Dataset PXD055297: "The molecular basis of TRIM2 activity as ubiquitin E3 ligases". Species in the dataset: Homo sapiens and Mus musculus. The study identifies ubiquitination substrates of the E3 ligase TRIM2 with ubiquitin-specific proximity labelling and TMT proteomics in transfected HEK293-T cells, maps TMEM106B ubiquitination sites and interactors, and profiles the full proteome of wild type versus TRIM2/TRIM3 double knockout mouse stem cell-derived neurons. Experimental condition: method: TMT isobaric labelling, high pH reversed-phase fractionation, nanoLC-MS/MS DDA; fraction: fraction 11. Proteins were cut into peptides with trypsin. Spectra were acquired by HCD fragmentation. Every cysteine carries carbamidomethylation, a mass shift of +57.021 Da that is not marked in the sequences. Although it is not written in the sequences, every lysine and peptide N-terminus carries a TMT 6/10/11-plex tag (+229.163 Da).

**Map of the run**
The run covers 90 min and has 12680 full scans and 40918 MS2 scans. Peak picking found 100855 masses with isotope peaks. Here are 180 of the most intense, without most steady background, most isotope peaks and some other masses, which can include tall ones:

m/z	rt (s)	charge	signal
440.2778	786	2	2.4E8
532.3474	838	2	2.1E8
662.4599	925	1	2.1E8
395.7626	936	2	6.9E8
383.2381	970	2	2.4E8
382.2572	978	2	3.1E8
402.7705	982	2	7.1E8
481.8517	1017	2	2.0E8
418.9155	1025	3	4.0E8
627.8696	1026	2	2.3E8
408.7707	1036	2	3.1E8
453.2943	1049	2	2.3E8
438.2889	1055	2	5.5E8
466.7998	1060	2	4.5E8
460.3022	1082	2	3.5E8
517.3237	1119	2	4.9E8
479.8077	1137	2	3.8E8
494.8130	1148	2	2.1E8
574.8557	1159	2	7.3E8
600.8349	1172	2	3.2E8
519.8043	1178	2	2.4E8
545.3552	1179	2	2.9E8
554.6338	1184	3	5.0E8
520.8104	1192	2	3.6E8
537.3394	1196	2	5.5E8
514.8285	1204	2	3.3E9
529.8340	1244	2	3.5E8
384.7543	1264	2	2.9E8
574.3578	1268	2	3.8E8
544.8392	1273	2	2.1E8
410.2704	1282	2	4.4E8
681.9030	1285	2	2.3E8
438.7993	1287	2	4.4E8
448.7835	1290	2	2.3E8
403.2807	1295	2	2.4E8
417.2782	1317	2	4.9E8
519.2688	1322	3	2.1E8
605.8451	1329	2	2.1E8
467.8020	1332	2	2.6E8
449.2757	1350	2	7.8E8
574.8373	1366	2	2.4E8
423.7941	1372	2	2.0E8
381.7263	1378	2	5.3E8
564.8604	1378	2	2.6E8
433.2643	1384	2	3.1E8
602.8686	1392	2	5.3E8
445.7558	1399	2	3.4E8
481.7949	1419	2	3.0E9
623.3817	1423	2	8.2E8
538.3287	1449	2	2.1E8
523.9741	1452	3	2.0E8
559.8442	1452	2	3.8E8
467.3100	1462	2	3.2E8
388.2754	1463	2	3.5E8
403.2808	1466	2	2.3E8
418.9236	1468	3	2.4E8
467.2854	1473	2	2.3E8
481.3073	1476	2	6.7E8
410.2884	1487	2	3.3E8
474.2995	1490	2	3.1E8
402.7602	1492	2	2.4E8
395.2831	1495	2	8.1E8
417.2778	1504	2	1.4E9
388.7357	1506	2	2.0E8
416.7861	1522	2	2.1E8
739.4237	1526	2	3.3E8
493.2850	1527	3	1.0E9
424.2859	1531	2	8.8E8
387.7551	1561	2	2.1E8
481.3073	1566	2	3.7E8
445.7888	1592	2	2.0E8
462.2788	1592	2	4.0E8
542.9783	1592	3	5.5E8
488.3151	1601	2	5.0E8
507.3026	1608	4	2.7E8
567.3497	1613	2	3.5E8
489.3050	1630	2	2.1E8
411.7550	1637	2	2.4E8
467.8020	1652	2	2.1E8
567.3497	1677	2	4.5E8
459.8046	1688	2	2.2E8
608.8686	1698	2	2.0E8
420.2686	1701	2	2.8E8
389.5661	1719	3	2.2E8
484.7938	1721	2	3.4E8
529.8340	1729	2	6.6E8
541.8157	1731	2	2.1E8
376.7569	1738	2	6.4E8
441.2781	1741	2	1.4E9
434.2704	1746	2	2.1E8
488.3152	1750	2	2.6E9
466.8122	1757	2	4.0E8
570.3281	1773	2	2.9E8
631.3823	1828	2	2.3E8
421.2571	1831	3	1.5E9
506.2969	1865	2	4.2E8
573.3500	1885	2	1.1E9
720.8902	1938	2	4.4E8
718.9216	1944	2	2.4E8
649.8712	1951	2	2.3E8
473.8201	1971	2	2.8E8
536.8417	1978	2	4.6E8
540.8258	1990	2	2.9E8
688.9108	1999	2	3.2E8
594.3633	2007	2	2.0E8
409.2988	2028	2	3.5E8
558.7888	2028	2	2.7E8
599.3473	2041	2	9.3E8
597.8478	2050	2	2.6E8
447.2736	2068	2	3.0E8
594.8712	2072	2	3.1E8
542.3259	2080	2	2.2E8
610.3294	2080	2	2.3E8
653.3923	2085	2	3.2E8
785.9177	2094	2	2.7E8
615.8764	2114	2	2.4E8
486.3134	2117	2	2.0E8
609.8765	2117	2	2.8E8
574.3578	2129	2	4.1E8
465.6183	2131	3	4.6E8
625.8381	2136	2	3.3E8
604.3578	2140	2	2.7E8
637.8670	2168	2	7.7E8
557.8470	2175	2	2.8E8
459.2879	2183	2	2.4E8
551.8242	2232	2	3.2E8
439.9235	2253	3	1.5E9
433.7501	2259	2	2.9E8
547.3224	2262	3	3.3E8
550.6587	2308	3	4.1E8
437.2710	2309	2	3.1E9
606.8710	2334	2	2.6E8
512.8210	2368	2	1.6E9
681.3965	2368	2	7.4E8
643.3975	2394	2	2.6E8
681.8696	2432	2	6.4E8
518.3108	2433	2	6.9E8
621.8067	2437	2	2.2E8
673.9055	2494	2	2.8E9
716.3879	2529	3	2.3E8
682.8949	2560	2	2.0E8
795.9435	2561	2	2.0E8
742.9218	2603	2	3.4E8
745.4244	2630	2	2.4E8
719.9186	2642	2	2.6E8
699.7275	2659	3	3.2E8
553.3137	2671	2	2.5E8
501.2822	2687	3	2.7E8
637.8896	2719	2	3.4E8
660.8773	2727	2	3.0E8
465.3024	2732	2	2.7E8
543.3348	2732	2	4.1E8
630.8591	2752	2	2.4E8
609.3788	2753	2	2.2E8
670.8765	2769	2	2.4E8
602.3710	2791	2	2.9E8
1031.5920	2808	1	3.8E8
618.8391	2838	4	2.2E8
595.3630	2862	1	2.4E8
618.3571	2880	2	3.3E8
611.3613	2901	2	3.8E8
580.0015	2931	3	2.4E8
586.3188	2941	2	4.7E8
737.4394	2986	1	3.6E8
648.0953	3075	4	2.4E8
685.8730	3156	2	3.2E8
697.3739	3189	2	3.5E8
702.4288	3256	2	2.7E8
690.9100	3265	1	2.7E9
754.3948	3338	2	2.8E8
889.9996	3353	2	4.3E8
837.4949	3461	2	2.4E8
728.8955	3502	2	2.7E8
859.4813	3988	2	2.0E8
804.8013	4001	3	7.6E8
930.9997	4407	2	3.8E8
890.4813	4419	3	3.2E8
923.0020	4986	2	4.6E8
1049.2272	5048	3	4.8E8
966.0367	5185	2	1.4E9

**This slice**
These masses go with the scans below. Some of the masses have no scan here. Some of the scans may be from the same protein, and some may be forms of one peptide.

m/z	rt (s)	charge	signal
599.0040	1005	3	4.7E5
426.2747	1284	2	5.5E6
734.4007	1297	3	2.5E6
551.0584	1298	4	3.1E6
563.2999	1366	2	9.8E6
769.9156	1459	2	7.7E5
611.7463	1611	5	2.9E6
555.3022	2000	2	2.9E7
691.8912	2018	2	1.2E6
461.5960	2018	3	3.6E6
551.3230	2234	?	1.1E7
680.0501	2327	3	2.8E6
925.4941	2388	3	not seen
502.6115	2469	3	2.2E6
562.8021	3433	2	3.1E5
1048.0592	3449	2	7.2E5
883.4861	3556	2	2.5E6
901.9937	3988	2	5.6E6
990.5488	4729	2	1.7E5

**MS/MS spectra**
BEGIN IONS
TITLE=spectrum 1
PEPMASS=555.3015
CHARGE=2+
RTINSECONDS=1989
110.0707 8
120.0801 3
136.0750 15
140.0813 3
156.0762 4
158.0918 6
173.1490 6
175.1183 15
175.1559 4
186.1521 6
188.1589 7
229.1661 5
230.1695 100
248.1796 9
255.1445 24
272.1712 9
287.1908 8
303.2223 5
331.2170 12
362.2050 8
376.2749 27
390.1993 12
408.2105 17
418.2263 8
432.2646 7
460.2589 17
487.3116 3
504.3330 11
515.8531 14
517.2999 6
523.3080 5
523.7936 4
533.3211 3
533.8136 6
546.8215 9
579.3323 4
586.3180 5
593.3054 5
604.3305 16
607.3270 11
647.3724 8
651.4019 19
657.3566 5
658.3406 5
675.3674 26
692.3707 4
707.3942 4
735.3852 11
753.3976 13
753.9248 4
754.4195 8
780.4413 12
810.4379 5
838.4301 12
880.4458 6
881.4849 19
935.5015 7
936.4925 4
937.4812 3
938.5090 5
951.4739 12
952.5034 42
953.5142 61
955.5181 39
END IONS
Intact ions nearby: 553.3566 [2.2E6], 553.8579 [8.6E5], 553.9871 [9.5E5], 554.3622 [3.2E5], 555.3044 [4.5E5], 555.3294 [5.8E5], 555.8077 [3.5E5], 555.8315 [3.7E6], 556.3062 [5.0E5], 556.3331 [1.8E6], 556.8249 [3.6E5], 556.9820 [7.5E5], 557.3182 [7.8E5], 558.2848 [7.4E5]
Top candidate: GMVSAYPR
Certainty: confident, 99%
Could also be: none
Protein: DNA replication licensing factor MCM4 (Mcm4, P49717)
Explained peaks:
ion	m/z
intact tag	230.1695
b(5)	675.3674
y(2)-NH3	255.1445
b(4)	604.3305
y(1)	175.1183
imm(Y)	136.0750
b(6)	838.4301
y(2)	272.1712
b(1)	287.1908
a(5)	647.3724
b(2)	418.2263
b(3)	517.2999
y(1)-NH3	158.0918
b(4)-H2O	586.3180
a(6)	810.4379
y(5)	593.3054
b(5)-H2O	657.3566
y(6)	692.3707

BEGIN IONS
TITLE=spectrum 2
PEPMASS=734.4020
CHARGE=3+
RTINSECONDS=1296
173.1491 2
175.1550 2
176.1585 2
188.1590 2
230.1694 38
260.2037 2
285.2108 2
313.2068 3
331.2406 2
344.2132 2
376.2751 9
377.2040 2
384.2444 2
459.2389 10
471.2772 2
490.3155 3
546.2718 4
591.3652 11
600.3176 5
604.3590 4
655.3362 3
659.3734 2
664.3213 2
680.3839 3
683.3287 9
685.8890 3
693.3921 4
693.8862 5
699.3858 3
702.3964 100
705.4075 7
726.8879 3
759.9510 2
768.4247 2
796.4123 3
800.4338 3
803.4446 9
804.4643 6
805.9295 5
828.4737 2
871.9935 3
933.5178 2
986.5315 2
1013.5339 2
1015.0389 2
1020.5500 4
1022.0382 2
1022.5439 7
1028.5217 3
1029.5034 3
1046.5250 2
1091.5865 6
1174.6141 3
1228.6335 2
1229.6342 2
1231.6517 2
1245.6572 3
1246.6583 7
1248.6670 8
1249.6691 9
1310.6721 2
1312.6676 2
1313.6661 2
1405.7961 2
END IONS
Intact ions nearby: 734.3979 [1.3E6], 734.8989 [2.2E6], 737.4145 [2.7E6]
Top candidate: NDSHITGSKPDSQK
Certainty: fairly confident, 90%
Could also be: none
Protein: Leucine-rich repeat and calponin homology domain-containing protein 2 (Lrch2, Q3UMG5)
Explained peaks:
ion	m/z
intact tag	230.1694
y(3)	591.3652
b(2)	459.2389
y(5)	803.4446
y(1)	376.2751
b(4)	683.3287
b(11)++	805.9295
b(3)	546.2718
b(5)	796.4123
a(4)	655.3362
y(12)++	871.9935
y(11)++	828.4737
y(10)++	759.9510
y(9)	1405.7961
b(1)	344.2132

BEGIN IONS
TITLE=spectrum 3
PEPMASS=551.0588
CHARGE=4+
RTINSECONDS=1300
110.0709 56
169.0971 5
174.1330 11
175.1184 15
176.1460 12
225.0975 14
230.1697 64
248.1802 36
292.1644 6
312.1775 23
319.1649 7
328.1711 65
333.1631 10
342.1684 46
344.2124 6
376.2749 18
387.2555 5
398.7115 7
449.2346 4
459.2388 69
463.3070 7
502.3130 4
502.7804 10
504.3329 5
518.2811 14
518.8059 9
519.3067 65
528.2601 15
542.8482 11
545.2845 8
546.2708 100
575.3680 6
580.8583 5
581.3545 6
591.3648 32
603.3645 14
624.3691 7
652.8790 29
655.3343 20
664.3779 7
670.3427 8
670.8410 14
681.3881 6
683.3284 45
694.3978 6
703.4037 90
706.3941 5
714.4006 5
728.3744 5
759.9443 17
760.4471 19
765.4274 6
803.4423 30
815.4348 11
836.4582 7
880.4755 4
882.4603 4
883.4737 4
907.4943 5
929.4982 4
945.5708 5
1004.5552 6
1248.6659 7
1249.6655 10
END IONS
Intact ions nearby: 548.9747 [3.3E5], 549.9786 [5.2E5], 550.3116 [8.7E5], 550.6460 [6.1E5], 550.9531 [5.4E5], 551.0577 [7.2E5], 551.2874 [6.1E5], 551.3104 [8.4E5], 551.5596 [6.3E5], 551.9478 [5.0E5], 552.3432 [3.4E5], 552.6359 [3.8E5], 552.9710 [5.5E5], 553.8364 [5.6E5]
The same neutral mass as scan 2, in a different charge state and at about the same time. The peaks in common include scan 2's b(1), b(2), b(3), b(4), y(1), y(3), y(5) and y(10)++.
Top candidate: NDSHITGSKPDSQK
Certainty: confident, 99%
Could also be: none
Protein: Leucine-rich repeat and calponin homology domain-containing protein 2 (Lrch2, Q3UMG5)
Explained peaks:
ion	m/z
b(3)	546.2708
y(9)++	703.4037
b(2)	459.2388
intact tag	230.1697
imm(H)	110.0709
b(4)++	342.1684
b(4)	683.3284
y(3)	591.3648
y(5)	803.4423
y(8)++	652.8790
a(4)	655.3343
y(10)++ isotope	760.4471
y(1)	376.2749
y(10)++	759.9443
b(3)-H2O	528.2601
a(3)	518.2811
int(SH)	225.0975
int(TGSK)	603.3645
b(4)-H2O++	333.1631
y(7)++	624.3691
b(5)++	398.7115
y(9)-H2O++	694.3978
y(6)++ isotope	581.3545
b(1)	344.2124
y(6)++	580.8583
y(2)	504.3329
y(4)	706.3941
b(6)++	449.2346
y(13)++	929.4982

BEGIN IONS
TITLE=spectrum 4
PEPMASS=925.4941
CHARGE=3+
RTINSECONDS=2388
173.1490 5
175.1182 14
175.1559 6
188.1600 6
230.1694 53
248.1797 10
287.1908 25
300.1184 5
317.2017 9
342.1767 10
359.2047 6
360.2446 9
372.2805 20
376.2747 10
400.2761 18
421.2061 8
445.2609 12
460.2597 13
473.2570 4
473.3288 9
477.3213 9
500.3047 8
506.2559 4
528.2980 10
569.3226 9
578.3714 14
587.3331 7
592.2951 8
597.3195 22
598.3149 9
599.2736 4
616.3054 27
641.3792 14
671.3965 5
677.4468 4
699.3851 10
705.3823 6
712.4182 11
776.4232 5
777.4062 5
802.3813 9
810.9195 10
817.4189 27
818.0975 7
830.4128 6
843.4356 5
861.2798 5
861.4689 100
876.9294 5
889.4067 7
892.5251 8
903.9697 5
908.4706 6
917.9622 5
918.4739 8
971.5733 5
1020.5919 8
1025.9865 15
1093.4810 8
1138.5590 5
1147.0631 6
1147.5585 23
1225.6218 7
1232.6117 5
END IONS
Top candidate: TEHPM[+15.9949]IGTTNQGQIQTNVTTK with an M+1 precursor
Certainty: fairly confident, 85%
Could also be: none
Protein: Bridge-like lipid transfer protein family member 1 (Bltp1, A2AAE1)
Explained peaks:
ion	m/z
intact tag	230.1694
b(3)	597.3195
y(3)	578.3714
b(2)	460.2597
y(1)	376.2747
y(2)	477.3213
a(3)	569.3226
y(6)	892.5251
y(7)	1020.5919
b(5)++	421.2061
b(5)-CH4SO	777.4062
y(4)	677.4468
b(7)++	506.2559

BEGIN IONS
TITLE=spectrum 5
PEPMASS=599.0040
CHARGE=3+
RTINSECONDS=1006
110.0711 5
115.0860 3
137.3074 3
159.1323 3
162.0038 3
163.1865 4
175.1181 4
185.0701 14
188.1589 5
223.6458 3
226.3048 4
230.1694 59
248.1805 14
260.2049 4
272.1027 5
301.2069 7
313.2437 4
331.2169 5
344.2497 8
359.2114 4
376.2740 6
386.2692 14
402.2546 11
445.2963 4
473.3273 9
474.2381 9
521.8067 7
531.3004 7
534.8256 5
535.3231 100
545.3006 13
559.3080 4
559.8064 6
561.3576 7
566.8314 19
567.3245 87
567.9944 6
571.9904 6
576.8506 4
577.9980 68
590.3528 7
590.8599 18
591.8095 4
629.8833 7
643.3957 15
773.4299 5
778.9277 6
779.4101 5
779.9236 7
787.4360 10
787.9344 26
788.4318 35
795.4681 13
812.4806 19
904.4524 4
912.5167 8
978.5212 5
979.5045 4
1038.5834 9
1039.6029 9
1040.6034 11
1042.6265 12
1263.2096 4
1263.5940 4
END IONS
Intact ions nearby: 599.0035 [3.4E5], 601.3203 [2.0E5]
Top candidate: unknown

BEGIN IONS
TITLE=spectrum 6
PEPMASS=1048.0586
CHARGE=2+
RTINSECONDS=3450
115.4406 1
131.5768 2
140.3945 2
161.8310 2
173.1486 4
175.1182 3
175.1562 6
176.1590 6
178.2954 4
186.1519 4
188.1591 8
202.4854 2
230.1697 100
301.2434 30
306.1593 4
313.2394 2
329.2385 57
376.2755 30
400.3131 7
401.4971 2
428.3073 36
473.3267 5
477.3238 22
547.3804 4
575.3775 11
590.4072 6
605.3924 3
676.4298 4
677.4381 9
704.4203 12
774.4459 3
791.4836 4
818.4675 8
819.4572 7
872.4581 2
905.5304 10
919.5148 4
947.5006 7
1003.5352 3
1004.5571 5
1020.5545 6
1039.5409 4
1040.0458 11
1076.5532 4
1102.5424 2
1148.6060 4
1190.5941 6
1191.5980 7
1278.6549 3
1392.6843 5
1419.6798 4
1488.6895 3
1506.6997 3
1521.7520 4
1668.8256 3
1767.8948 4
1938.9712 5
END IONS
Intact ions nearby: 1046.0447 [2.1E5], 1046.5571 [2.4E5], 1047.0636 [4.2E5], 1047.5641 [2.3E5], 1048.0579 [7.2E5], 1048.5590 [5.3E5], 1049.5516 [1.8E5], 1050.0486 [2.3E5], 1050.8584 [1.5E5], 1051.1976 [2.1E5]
Top candidate: VVFENEQDNNSLTK
Certainty: confident, 99%
Could also be: none
Protein: Bridge-like lipid transfer protein family member 1 (Bltp1, A2AAE1)
Explained peaks:
ion	m/z
intact tag	230.1697
b(1)	329.2385
b(2)	428.3073
a(1)	301.2434
y(1)	376.2755
y(2)	477.3238
b(4)	704.4203
b(3)	575.3775
y(6)	905.5304
y(4)	677.4381
b(5)	818.4675
b(8) isotope	1191.5980
b(6)	947.5006
a(2)	400.3131
b(8)	1190.5941
y(3)	590.4072
y(7)	1020.5545
a(6)	919.5148
precursor-NH3++	1039.5409
y(5)	791.4836
y(8)	1148.6060
a(3)	547.3804
y(7)-NH3	1003.5352
y(5)-NH3	774.4459
b(11)-NH3	1488.6895

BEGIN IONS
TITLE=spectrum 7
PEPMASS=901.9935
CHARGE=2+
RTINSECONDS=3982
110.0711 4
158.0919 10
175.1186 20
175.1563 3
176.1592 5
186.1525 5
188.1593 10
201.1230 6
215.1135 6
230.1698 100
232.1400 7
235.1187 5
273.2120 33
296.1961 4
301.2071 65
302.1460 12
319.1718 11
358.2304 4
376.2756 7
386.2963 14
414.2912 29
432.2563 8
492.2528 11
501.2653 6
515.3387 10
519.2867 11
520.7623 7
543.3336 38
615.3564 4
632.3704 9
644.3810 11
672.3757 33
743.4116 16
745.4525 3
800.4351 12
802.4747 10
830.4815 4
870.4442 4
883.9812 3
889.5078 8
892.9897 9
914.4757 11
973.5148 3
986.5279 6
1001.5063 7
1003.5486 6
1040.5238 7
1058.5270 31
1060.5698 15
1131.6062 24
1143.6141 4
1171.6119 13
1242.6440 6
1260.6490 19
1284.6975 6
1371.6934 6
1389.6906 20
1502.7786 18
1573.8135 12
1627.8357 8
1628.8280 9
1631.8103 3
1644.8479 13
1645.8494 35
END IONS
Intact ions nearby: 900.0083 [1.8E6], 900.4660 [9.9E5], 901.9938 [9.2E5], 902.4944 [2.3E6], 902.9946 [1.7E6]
Top candidate: ALEEAGNSGILSLSGR
Certainty: confident, 99%
Could also be: none
Protein: Leucine-rich repeat and calponin homology domain-containing protein 2 (Lrch2, Q3UMG5)
Explained peaks:
ion	m/z
intact tag	230.1698
b(1)	301.2071
b(3)	543.3336
b(4)	672.3757
a(1)	273.2120
b(9)	1058.5270
b(2)	414.2912
y(12)	1131.6062
y(14)	1389.6906
y(1)	175.1186
y(13)	1260.6490
y(15)	1502.7786
b(5)	743.4116
y(11)	1060.5698
a(2)	386.2963
b(10)	1171.6119
b(6)	800.4351
y(3)-NH3	302.1460
a(4)	644.3810
b(7)	914.4757
y(3)	319.1718
y(5)	519.2867
y(8)	802.4747
y(1)-NH3	158.0919
a(3)	515.3387
y(6)	632.3704
precursor-H2O++	892.9897
y(9)	889.5078
y(4)	432.2563
b(8)	1001.5063
b(9)-H2O	1040.5238
y(2)	232.1400
y(14)-H2O	1371.6934
int(LS)	201.1230
b(11)	1284.6975
y(2)-NH3	215.1135
y(13)-H2O	1242.6440
y(10)	1003.5486
y(10)-NH3	986.5279
a(10)	1143.6141
a(8)	973.5148
y(7)	745.4525

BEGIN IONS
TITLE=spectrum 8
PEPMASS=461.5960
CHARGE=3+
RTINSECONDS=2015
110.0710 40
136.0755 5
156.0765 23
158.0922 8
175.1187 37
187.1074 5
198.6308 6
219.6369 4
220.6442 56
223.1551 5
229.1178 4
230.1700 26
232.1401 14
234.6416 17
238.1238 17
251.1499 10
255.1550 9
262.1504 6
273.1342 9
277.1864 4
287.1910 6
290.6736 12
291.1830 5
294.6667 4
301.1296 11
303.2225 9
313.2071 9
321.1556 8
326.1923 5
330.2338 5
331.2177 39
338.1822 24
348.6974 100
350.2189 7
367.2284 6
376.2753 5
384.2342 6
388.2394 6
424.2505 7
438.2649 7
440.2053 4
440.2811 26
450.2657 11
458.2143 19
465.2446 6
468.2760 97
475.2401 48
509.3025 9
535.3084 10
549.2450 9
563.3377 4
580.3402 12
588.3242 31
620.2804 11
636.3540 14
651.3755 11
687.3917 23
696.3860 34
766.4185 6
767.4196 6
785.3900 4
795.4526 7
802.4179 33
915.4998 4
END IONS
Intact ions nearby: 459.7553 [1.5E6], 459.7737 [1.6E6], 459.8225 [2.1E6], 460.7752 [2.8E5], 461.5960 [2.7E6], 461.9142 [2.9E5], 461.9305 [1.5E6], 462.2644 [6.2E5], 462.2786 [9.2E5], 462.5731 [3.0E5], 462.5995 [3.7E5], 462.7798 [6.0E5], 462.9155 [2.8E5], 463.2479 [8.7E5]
Top candidate: THIDVIHYR
Certainty: confident, 99%
Could also be: none
Protein: DNA replication licensing factor MCM4 (Mcm4, P49717)
Explained peaks:
ion	m/z
b(4)++	348.6974
b(2)	468.2760
y(3)	475.2401
imm(H)	110.0710
b(1)	331.2177
y(1)	175.1187
b(4)	696.3860
y(6)	802.4179
y(4)	588.3242
intact tag	230.1700
a(2)	440.2811
y(2)	338.1822
y(5)	687.3917
y(3)-NH3	458.2143
b(2)++	234.6416
y(3)++	238.1238
int(HY)	301.1296
b(2)-H2O	450.2657
int(HI)	251.1499
a(1)	303.2225
int(HY-CO)	273.1342
y(2)-NH3	321.1556
y(1)-NH3	158.0922
int(VIH)	350.2189
b(5)	795.4526
int(HIDV)	465.2446
imm(Y)	136.0755
b(3)++	291.1830
int(HI-CO)	223.1551
int(ID)	229.1178
y(4)++	294.6667
y(6)-NH3	785.3900
y(7)	915.4998

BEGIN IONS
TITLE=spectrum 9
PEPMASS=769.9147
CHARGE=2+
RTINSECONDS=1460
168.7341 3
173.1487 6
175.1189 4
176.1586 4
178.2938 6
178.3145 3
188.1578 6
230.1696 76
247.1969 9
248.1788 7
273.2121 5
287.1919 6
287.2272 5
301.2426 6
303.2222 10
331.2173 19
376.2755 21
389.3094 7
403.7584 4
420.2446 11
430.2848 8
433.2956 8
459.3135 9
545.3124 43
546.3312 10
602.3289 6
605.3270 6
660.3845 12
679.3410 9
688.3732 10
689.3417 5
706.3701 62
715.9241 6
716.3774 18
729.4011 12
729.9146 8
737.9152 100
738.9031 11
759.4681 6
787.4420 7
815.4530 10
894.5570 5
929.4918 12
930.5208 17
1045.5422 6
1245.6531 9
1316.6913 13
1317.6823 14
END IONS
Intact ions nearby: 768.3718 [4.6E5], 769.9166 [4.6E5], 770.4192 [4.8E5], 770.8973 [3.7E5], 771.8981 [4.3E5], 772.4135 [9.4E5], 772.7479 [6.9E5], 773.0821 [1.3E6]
Top candidate: TVDGNVNSM[+15.9949]K
Certainty: confident, 99%
Could also be: none
Protein: Bridge-like lipid transfer protein family member 1 (Bltp1, A2AAE1)
Explained peaks:
ion	m/z
precursor-CH4SO++	737.9152
intact tag	230.1696
y(4)-H2O	706.3701
b(3)	545.3124
y(1)	376.2755
b(1)	331.2173
b(5)	716.3774
y(7)-CH4SO	930.5208
y(4)-CH4SO	660.3845
b(7)	929.4918
b(6)	815.4530
a(1)	303.2222
y(2)-CH4SO	459.3135
b(2)	430.2848
y(8)-CH4SO	1045.5422
b(4)	602.3289

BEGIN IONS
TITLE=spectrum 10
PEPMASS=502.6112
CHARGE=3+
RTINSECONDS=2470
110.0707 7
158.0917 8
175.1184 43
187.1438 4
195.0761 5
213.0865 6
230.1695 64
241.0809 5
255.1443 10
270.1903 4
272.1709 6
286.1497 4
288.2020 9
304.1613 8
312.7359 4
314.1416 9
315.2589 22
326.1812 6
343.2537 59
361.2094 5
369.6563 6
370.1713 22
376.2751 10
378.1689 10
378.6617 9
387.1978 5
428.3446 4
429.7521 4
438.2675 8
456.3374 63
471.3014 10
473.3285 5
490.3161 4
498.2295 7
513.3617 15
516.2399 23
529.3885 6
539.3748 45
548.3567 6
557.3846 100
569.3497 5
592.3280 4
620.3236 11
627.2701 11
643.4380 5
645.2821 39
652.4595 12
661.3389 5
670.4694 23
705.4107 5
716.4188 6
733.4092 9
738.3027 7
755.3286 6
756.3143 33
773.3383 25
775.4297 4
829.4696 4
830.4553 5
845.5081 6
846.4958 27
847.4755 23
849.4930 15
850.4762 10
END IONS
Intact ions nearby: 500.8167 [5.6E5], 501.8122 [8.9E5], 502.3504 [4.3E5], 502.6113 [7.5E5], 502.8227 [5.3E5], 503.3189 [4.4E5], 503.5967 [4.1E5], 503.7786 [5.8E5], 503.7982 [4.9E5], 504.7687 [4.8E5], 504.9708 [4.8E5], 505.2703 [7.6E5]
Top candidate: unassigned

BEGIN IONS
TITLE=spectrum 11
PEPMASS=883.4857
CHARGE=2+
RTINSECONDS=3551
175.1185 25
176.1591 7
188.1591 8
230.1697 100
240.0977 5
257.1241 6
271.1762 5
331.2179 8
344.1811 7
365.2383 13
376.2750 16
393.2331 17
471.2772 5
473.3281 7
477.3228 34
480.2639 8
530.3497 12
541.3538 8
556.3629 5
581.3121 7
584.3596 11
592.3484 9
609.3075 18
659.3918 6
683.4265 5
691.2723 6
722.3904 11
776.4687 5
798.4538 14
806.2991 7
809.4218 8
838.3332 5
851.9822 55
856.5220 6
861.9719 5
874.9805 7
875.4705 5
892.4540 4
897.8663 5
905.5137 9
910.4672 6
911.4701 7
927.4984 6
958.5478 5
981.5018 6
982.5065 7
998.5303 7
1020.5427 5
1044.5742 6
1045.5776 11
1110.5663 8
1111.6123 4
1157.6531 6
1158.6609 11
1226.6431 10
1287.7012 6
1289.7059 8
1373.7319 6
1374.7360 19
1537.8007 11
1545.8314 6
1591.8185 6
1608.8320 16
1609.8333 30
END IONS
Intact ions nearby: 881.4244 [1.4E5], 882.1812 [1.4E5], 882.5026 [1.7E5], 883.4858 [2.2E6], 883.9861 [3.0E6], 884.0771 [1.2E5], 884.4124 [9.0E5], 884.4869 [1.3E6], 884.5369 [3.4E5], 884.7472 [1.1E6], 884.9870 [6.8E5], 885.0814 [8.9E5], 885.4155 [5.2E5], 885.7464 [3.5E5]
Top candidate: YSELSTAQQQLIR
Certainty: confident, 99%
Could also be: none
Protein: Exportin-T (Xpot, Q9CRT8)
Explained peaks:
ion	m/z
intact tag	230.1697
y(1)	175.1185
b(3)	609.3075
b(1)	393.2331
a(1)	365.2383
b(4)	722.3904
b(2)	480.2639
b(5)	809.4218
b(7) isotope	982.5065
precursor-NH3++	874.9805
b(6) isotope	911.4701
a(3)	581.3121
y(9)	1044.5742
b(7)	981.5018
y(10)	1157.6531
b(6)	910.4672
y(12)	1373.7319
y(2)-NH3	271.1762
b(6)-H2O	892.4540
Likely co-fragmented peptide: M[+15.9949]TGLVDEAIDTK (2+), giving y(1) 376.2750, y(2) 477.3228, y(3) 592.3484, y(5) 776.4687, y(6) 905.5137, y(7) 1020.5427, y(10) 1289.7059

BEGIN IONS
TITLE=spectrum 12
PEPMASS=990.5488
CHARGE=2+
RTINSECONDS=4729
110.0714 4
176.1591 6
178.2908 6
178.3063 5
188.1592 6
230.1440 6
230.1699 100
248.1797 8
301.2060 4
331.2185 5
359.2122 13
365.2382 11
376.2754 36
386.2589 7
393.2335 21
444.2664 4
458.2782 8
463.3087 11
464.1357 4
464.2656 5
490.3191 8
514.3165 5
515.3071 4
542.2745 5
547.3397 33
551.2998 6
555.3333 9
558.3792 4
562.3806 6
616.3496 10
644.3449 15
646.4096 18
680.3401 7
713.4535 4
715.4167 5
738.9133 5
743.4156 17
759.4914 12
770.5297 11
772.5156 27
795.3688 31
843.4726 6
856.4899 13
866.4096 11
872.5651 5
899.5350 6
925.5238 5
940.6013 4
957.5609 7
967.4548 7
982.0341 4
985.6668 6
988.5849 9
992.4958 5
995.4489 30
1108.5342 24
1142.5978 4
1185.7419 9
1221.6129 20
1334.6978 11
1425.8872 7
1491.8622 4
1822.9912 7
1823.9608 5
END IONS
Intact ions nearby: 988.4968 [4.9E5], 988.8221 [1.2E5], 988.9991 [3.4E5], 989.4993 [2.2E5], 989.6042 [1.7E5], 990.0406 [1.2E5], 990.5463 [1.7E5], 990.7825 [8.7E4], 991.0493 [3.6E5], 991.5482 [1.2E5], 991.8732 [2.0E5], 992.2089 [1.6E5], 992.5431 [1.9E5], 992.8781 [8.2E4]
Top candidate: YASEDAELLLVGNK
Certainty: fairly confident, 90%
Could also be: none
Protein: Ras-related protein Rab-12 (Rab12, P35283)
Explained peaks:
ion	m/z
intact tag	230.1699
y(1)	376.2754
y(3)	547.3397
b(5)	795.3688
b(7)	995.4489
b(8)	1108.5342
b(1)	393.2335
b(9)	1221.6129
y(4)	646.4096
y(5)	759.4914
b(10)	1334.6978
a(1)	365.2382
b(6)	866.4096
y(9)	1185.7419
y(2)	490.3191
a(7)	967.4548
b(4)	680.3401
b(3)	551.2998
y(7)	985.6668
y(6)	872.5651
b(2)	464.2656
y(11)++	715.4167
precursor-NH3++	982.0341

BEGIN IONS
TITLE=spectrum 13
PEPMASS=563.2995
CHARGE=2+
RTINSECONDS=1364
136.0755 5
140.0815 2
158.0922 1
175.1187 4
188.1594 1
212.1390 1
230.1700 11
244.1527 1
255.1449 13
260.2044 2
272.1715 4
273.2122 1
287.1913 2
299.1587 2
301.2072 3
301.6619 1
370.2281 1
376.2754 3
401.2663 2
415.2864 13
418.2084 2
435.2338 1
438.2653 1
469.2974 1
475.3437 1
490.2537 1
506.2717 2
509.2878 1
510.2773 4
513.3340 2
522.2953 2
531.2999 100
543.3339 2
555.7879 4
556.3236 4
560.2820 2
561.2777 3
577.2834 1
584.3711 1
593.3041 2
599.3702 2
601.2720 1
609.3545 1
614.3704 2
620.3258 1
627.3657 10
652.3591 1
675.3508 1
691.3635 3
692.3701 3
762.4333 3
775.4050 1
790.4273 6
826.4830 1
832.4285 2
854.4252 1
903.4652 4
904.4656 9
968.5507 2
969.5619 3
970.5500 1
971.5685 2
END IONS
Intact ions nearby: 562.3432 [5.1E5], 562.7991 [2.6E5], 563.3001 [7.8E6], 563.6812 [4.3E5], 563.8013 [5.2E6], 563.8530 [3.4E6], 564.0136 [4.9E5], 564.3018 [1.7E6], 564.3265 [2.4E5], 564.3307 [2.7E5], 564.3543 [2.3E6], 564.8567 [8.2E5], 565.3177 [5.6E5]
Against scan 1, the neutral mass is about 16.00 Da heavier. Shared peaks include that scan's b(1), y(1), y(2), y(5) and y(6). Moved by the same mass: that scan's b(4) to 620.3258, b(5) to 691.3635, b(6) to 854.4252.
Top candidate: GM[+15.9949]VSAYPR
Certainty: confident, 99%
Could also be: none
Protein: DNA replication licensing factor MCM4 (Mcm4, P49717)
Explained peaks:
ion	m/z
precursor-CH4SO++	531.2999
y(2)-NH3	255.1449
intact tag	230.1700
b(5)-CH4SO	627.3657
b(6)-CH4SO	790.4273
imm(Y)	136.0755
y(1)	175.1187
y(2)	272.1715
y(6)	692.3701
b(5)	691.3635
y(3)-NH3	418.2084
y(5)	593.3041
y(4)	506.2717
b(1)	287.1913
y(1)-NH3	158.0922
b(3)-CH4SO	469.2974
b(2)-CH4SO	370.2281
b(6)	854.4252
y(7)-CH4SO	775.4050
y(3)	435.2338
b(4)	620.3258
y(6)-NH3	675.3508

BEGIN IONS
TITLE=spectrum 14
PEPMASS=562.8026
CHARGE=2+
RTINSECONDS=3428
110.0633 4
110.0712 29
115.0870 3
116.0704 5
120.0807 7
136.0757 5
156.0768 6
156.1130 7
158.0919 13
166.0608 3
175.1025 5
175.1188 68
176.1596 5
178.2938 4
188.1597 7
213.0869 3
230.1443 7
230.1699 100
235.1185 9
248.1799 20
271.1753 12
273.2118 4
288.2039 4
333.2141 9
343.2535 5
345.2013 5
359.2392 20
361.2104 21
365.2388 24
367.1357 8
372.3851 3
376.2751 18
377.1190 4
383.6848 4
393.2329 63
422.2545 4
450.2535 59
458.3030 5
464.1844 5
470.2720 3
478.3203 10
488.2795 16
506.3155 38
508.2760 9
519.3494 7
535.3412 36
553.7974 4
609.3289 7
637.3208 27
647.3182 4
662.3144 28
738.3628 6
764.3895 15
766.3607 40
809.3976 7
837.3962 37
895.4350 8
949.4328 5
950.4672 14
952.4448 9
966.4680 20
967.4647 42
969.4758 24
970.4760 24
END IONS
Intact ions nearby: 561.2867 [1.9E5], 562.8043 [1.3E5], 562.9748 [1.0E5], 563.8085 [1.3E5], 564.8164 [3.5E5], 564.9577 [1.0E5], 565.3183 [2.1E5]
Top candidate: MFEEALR
Certainty: confident, 99%
Could also be: none
Protein: DNA replication licensing factor MCM4 (Mcm4, P49717)
Explained peaks:
ion	m/z
intact tag	230.1699
y(1)	175.1188
b(4)	766.3607
b(5)	837.3962
b(3)	637.3208
b(1)	361.2104
y(3)	359.2392
y(4)	488.2795
y(6)	764.3895
y(1)-NH3	158.0919
y(2)-NH3	271.1753
b(2)	508.2760
a(1)	333.2141
imm(F)	120.0807
a(5)	809.3976
a(3)	609.3289
a(4)	738.3628
precursor-H2O++	553.7974
y(2)	288.2039
y(4)-H2O	470.2720

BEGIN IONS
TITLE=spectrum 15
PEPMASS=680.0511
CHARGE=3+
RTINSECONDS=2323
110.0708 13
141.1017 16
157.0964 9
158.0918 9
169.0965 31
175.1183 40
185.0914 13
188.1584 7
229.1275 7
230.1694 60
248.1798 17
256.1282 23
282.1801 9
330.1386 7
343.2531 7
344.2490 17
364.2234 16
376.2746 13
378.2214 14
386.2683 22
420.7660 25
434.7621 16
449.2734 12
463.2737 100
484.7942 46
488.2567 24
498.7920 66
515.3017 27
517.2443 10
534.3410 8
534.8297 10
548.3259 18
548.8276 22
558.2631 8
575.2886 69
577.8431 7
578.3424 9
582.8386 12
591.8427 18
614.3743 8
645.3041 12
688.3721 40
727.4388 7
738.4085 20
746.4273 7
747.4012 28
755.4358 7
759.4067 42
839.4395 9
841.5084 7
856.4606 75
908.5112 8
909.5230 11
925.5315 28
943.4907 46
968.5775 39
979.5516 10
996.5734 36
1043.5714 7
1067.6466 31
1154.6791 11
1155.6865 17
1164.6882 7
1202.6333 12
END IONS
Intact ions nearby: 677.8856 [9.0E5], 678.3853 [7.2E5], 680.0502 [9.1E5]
Top candidate: RPAGGSLGAVSPALSGGQAR
Certainty: confident, 99%
Could also be: none
Protein: Ras-related protein Rab-12 (Rab12, P35283)
Explained peaks:
ion	m/z
b(8)++	463.2737
y(9)	856.4606
y(6)	575.2886
b(9)++	498.7920
intact tag	230.1694
y(10)	943.4907
y(8)	759.4067
y(1)	175.1183
y(7)	688.3721
a(9)	968.5775
b(9)	996.5734
int(PA)	169.0965
b(8)	925.5315
y(5)	488.2567
int(SPA)	256.1282
b(1)	386.2683
b(10)++ isotope	548.8276
b(6)-NH3	738.4085
b(11)++	591.8427
b(10)++	548.3259
int(PA-CO)	141.1017
b(7)++	434.7621
b(6)++	378.2214
int(SP)	185.0914
b(11)-H2O++	582.8386
b(9)-NH3	979.5516
int(SP-CO)	157.0964
y(1)-NH3	158.0918
y(9)-NH3	839.4395
int(PAL)	282.1801
y(6)-NH3	558.2631
b(8)-NH3	908.5112
int(SGGQ)	330.1386
b(6)	755.4358
a(6)	727.4388
y(2)-NH3	229.1275

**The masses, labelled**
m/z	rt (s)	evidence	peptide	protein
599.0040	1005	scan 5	unlabelled	-
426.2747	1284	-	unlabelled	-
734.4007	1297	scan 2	NDSHITGSKPDSQK	Lrch2
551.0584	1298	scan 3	NDSHITGSKPDSQK	Lrch2
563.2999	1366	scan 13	GM[+15.9949]VSAYPR	Mcm4
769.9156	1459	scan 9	TVDGNVNSM[+15.9949]K	Bltp1
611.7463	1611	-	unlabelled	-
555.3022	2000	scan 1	GMVSAYPR	Mcm4
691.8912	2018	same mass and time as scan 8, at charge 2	THIDVIHYR	Mcm4
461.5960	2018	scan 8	THIDVIHYR	Mcm4
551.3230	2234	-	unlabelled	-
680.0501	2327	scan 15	RPAGGSLGAVSPALSGGQAR	Rab12
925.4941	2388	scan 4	TEHPM[+15.9949]IGTTNQGQIQTNVTTK with an M+1 precursor	Bltp1
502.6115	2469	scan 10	unlabelled	-
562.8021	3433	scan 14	MFEEALR	Mcm4
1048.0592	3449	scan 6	VVFENEQDNNSLTK	Bltp1
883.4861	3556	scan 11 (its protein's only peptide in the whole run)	YSELSTAQQQLIR	Xpot (rests on one peptide)
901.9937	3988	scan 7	ALEEAGNSGILSLSGR	Lrch2
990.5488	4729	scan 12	YASEDAELLLVGNK	Rab12

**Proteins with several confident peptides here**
- Scans 1, 8, 13 and 14: 3 peptides of DNA replication licensing factor MCM4 (Mcm4, P49717). These scans cover residues 413-421, 724-731 and 838-844 of its 862 residues.
- Scans 2, 3 and 7: 2 peptides of Leucine-rich repeat and calponin homology domain-containing protein 2 (Lrch2, Q3UMG5). These scans cover residues 91-106 and 394-407 of its 773 residues.
- Scans 4, 6 and 9: 3 peptides of Bridge-like lipid transfer protein family member 1 (Bltp1, A2AAE1). These scans cover residues 1189-1198, 1691-1711 and 2745-2758 of its 5005 residues.
- Scans 12 and 15: 2 peptides of Ras-related protein Rab-12 (Rab12, P35283). These scans cover residues 10-29 and 142-155 of its 243 residues.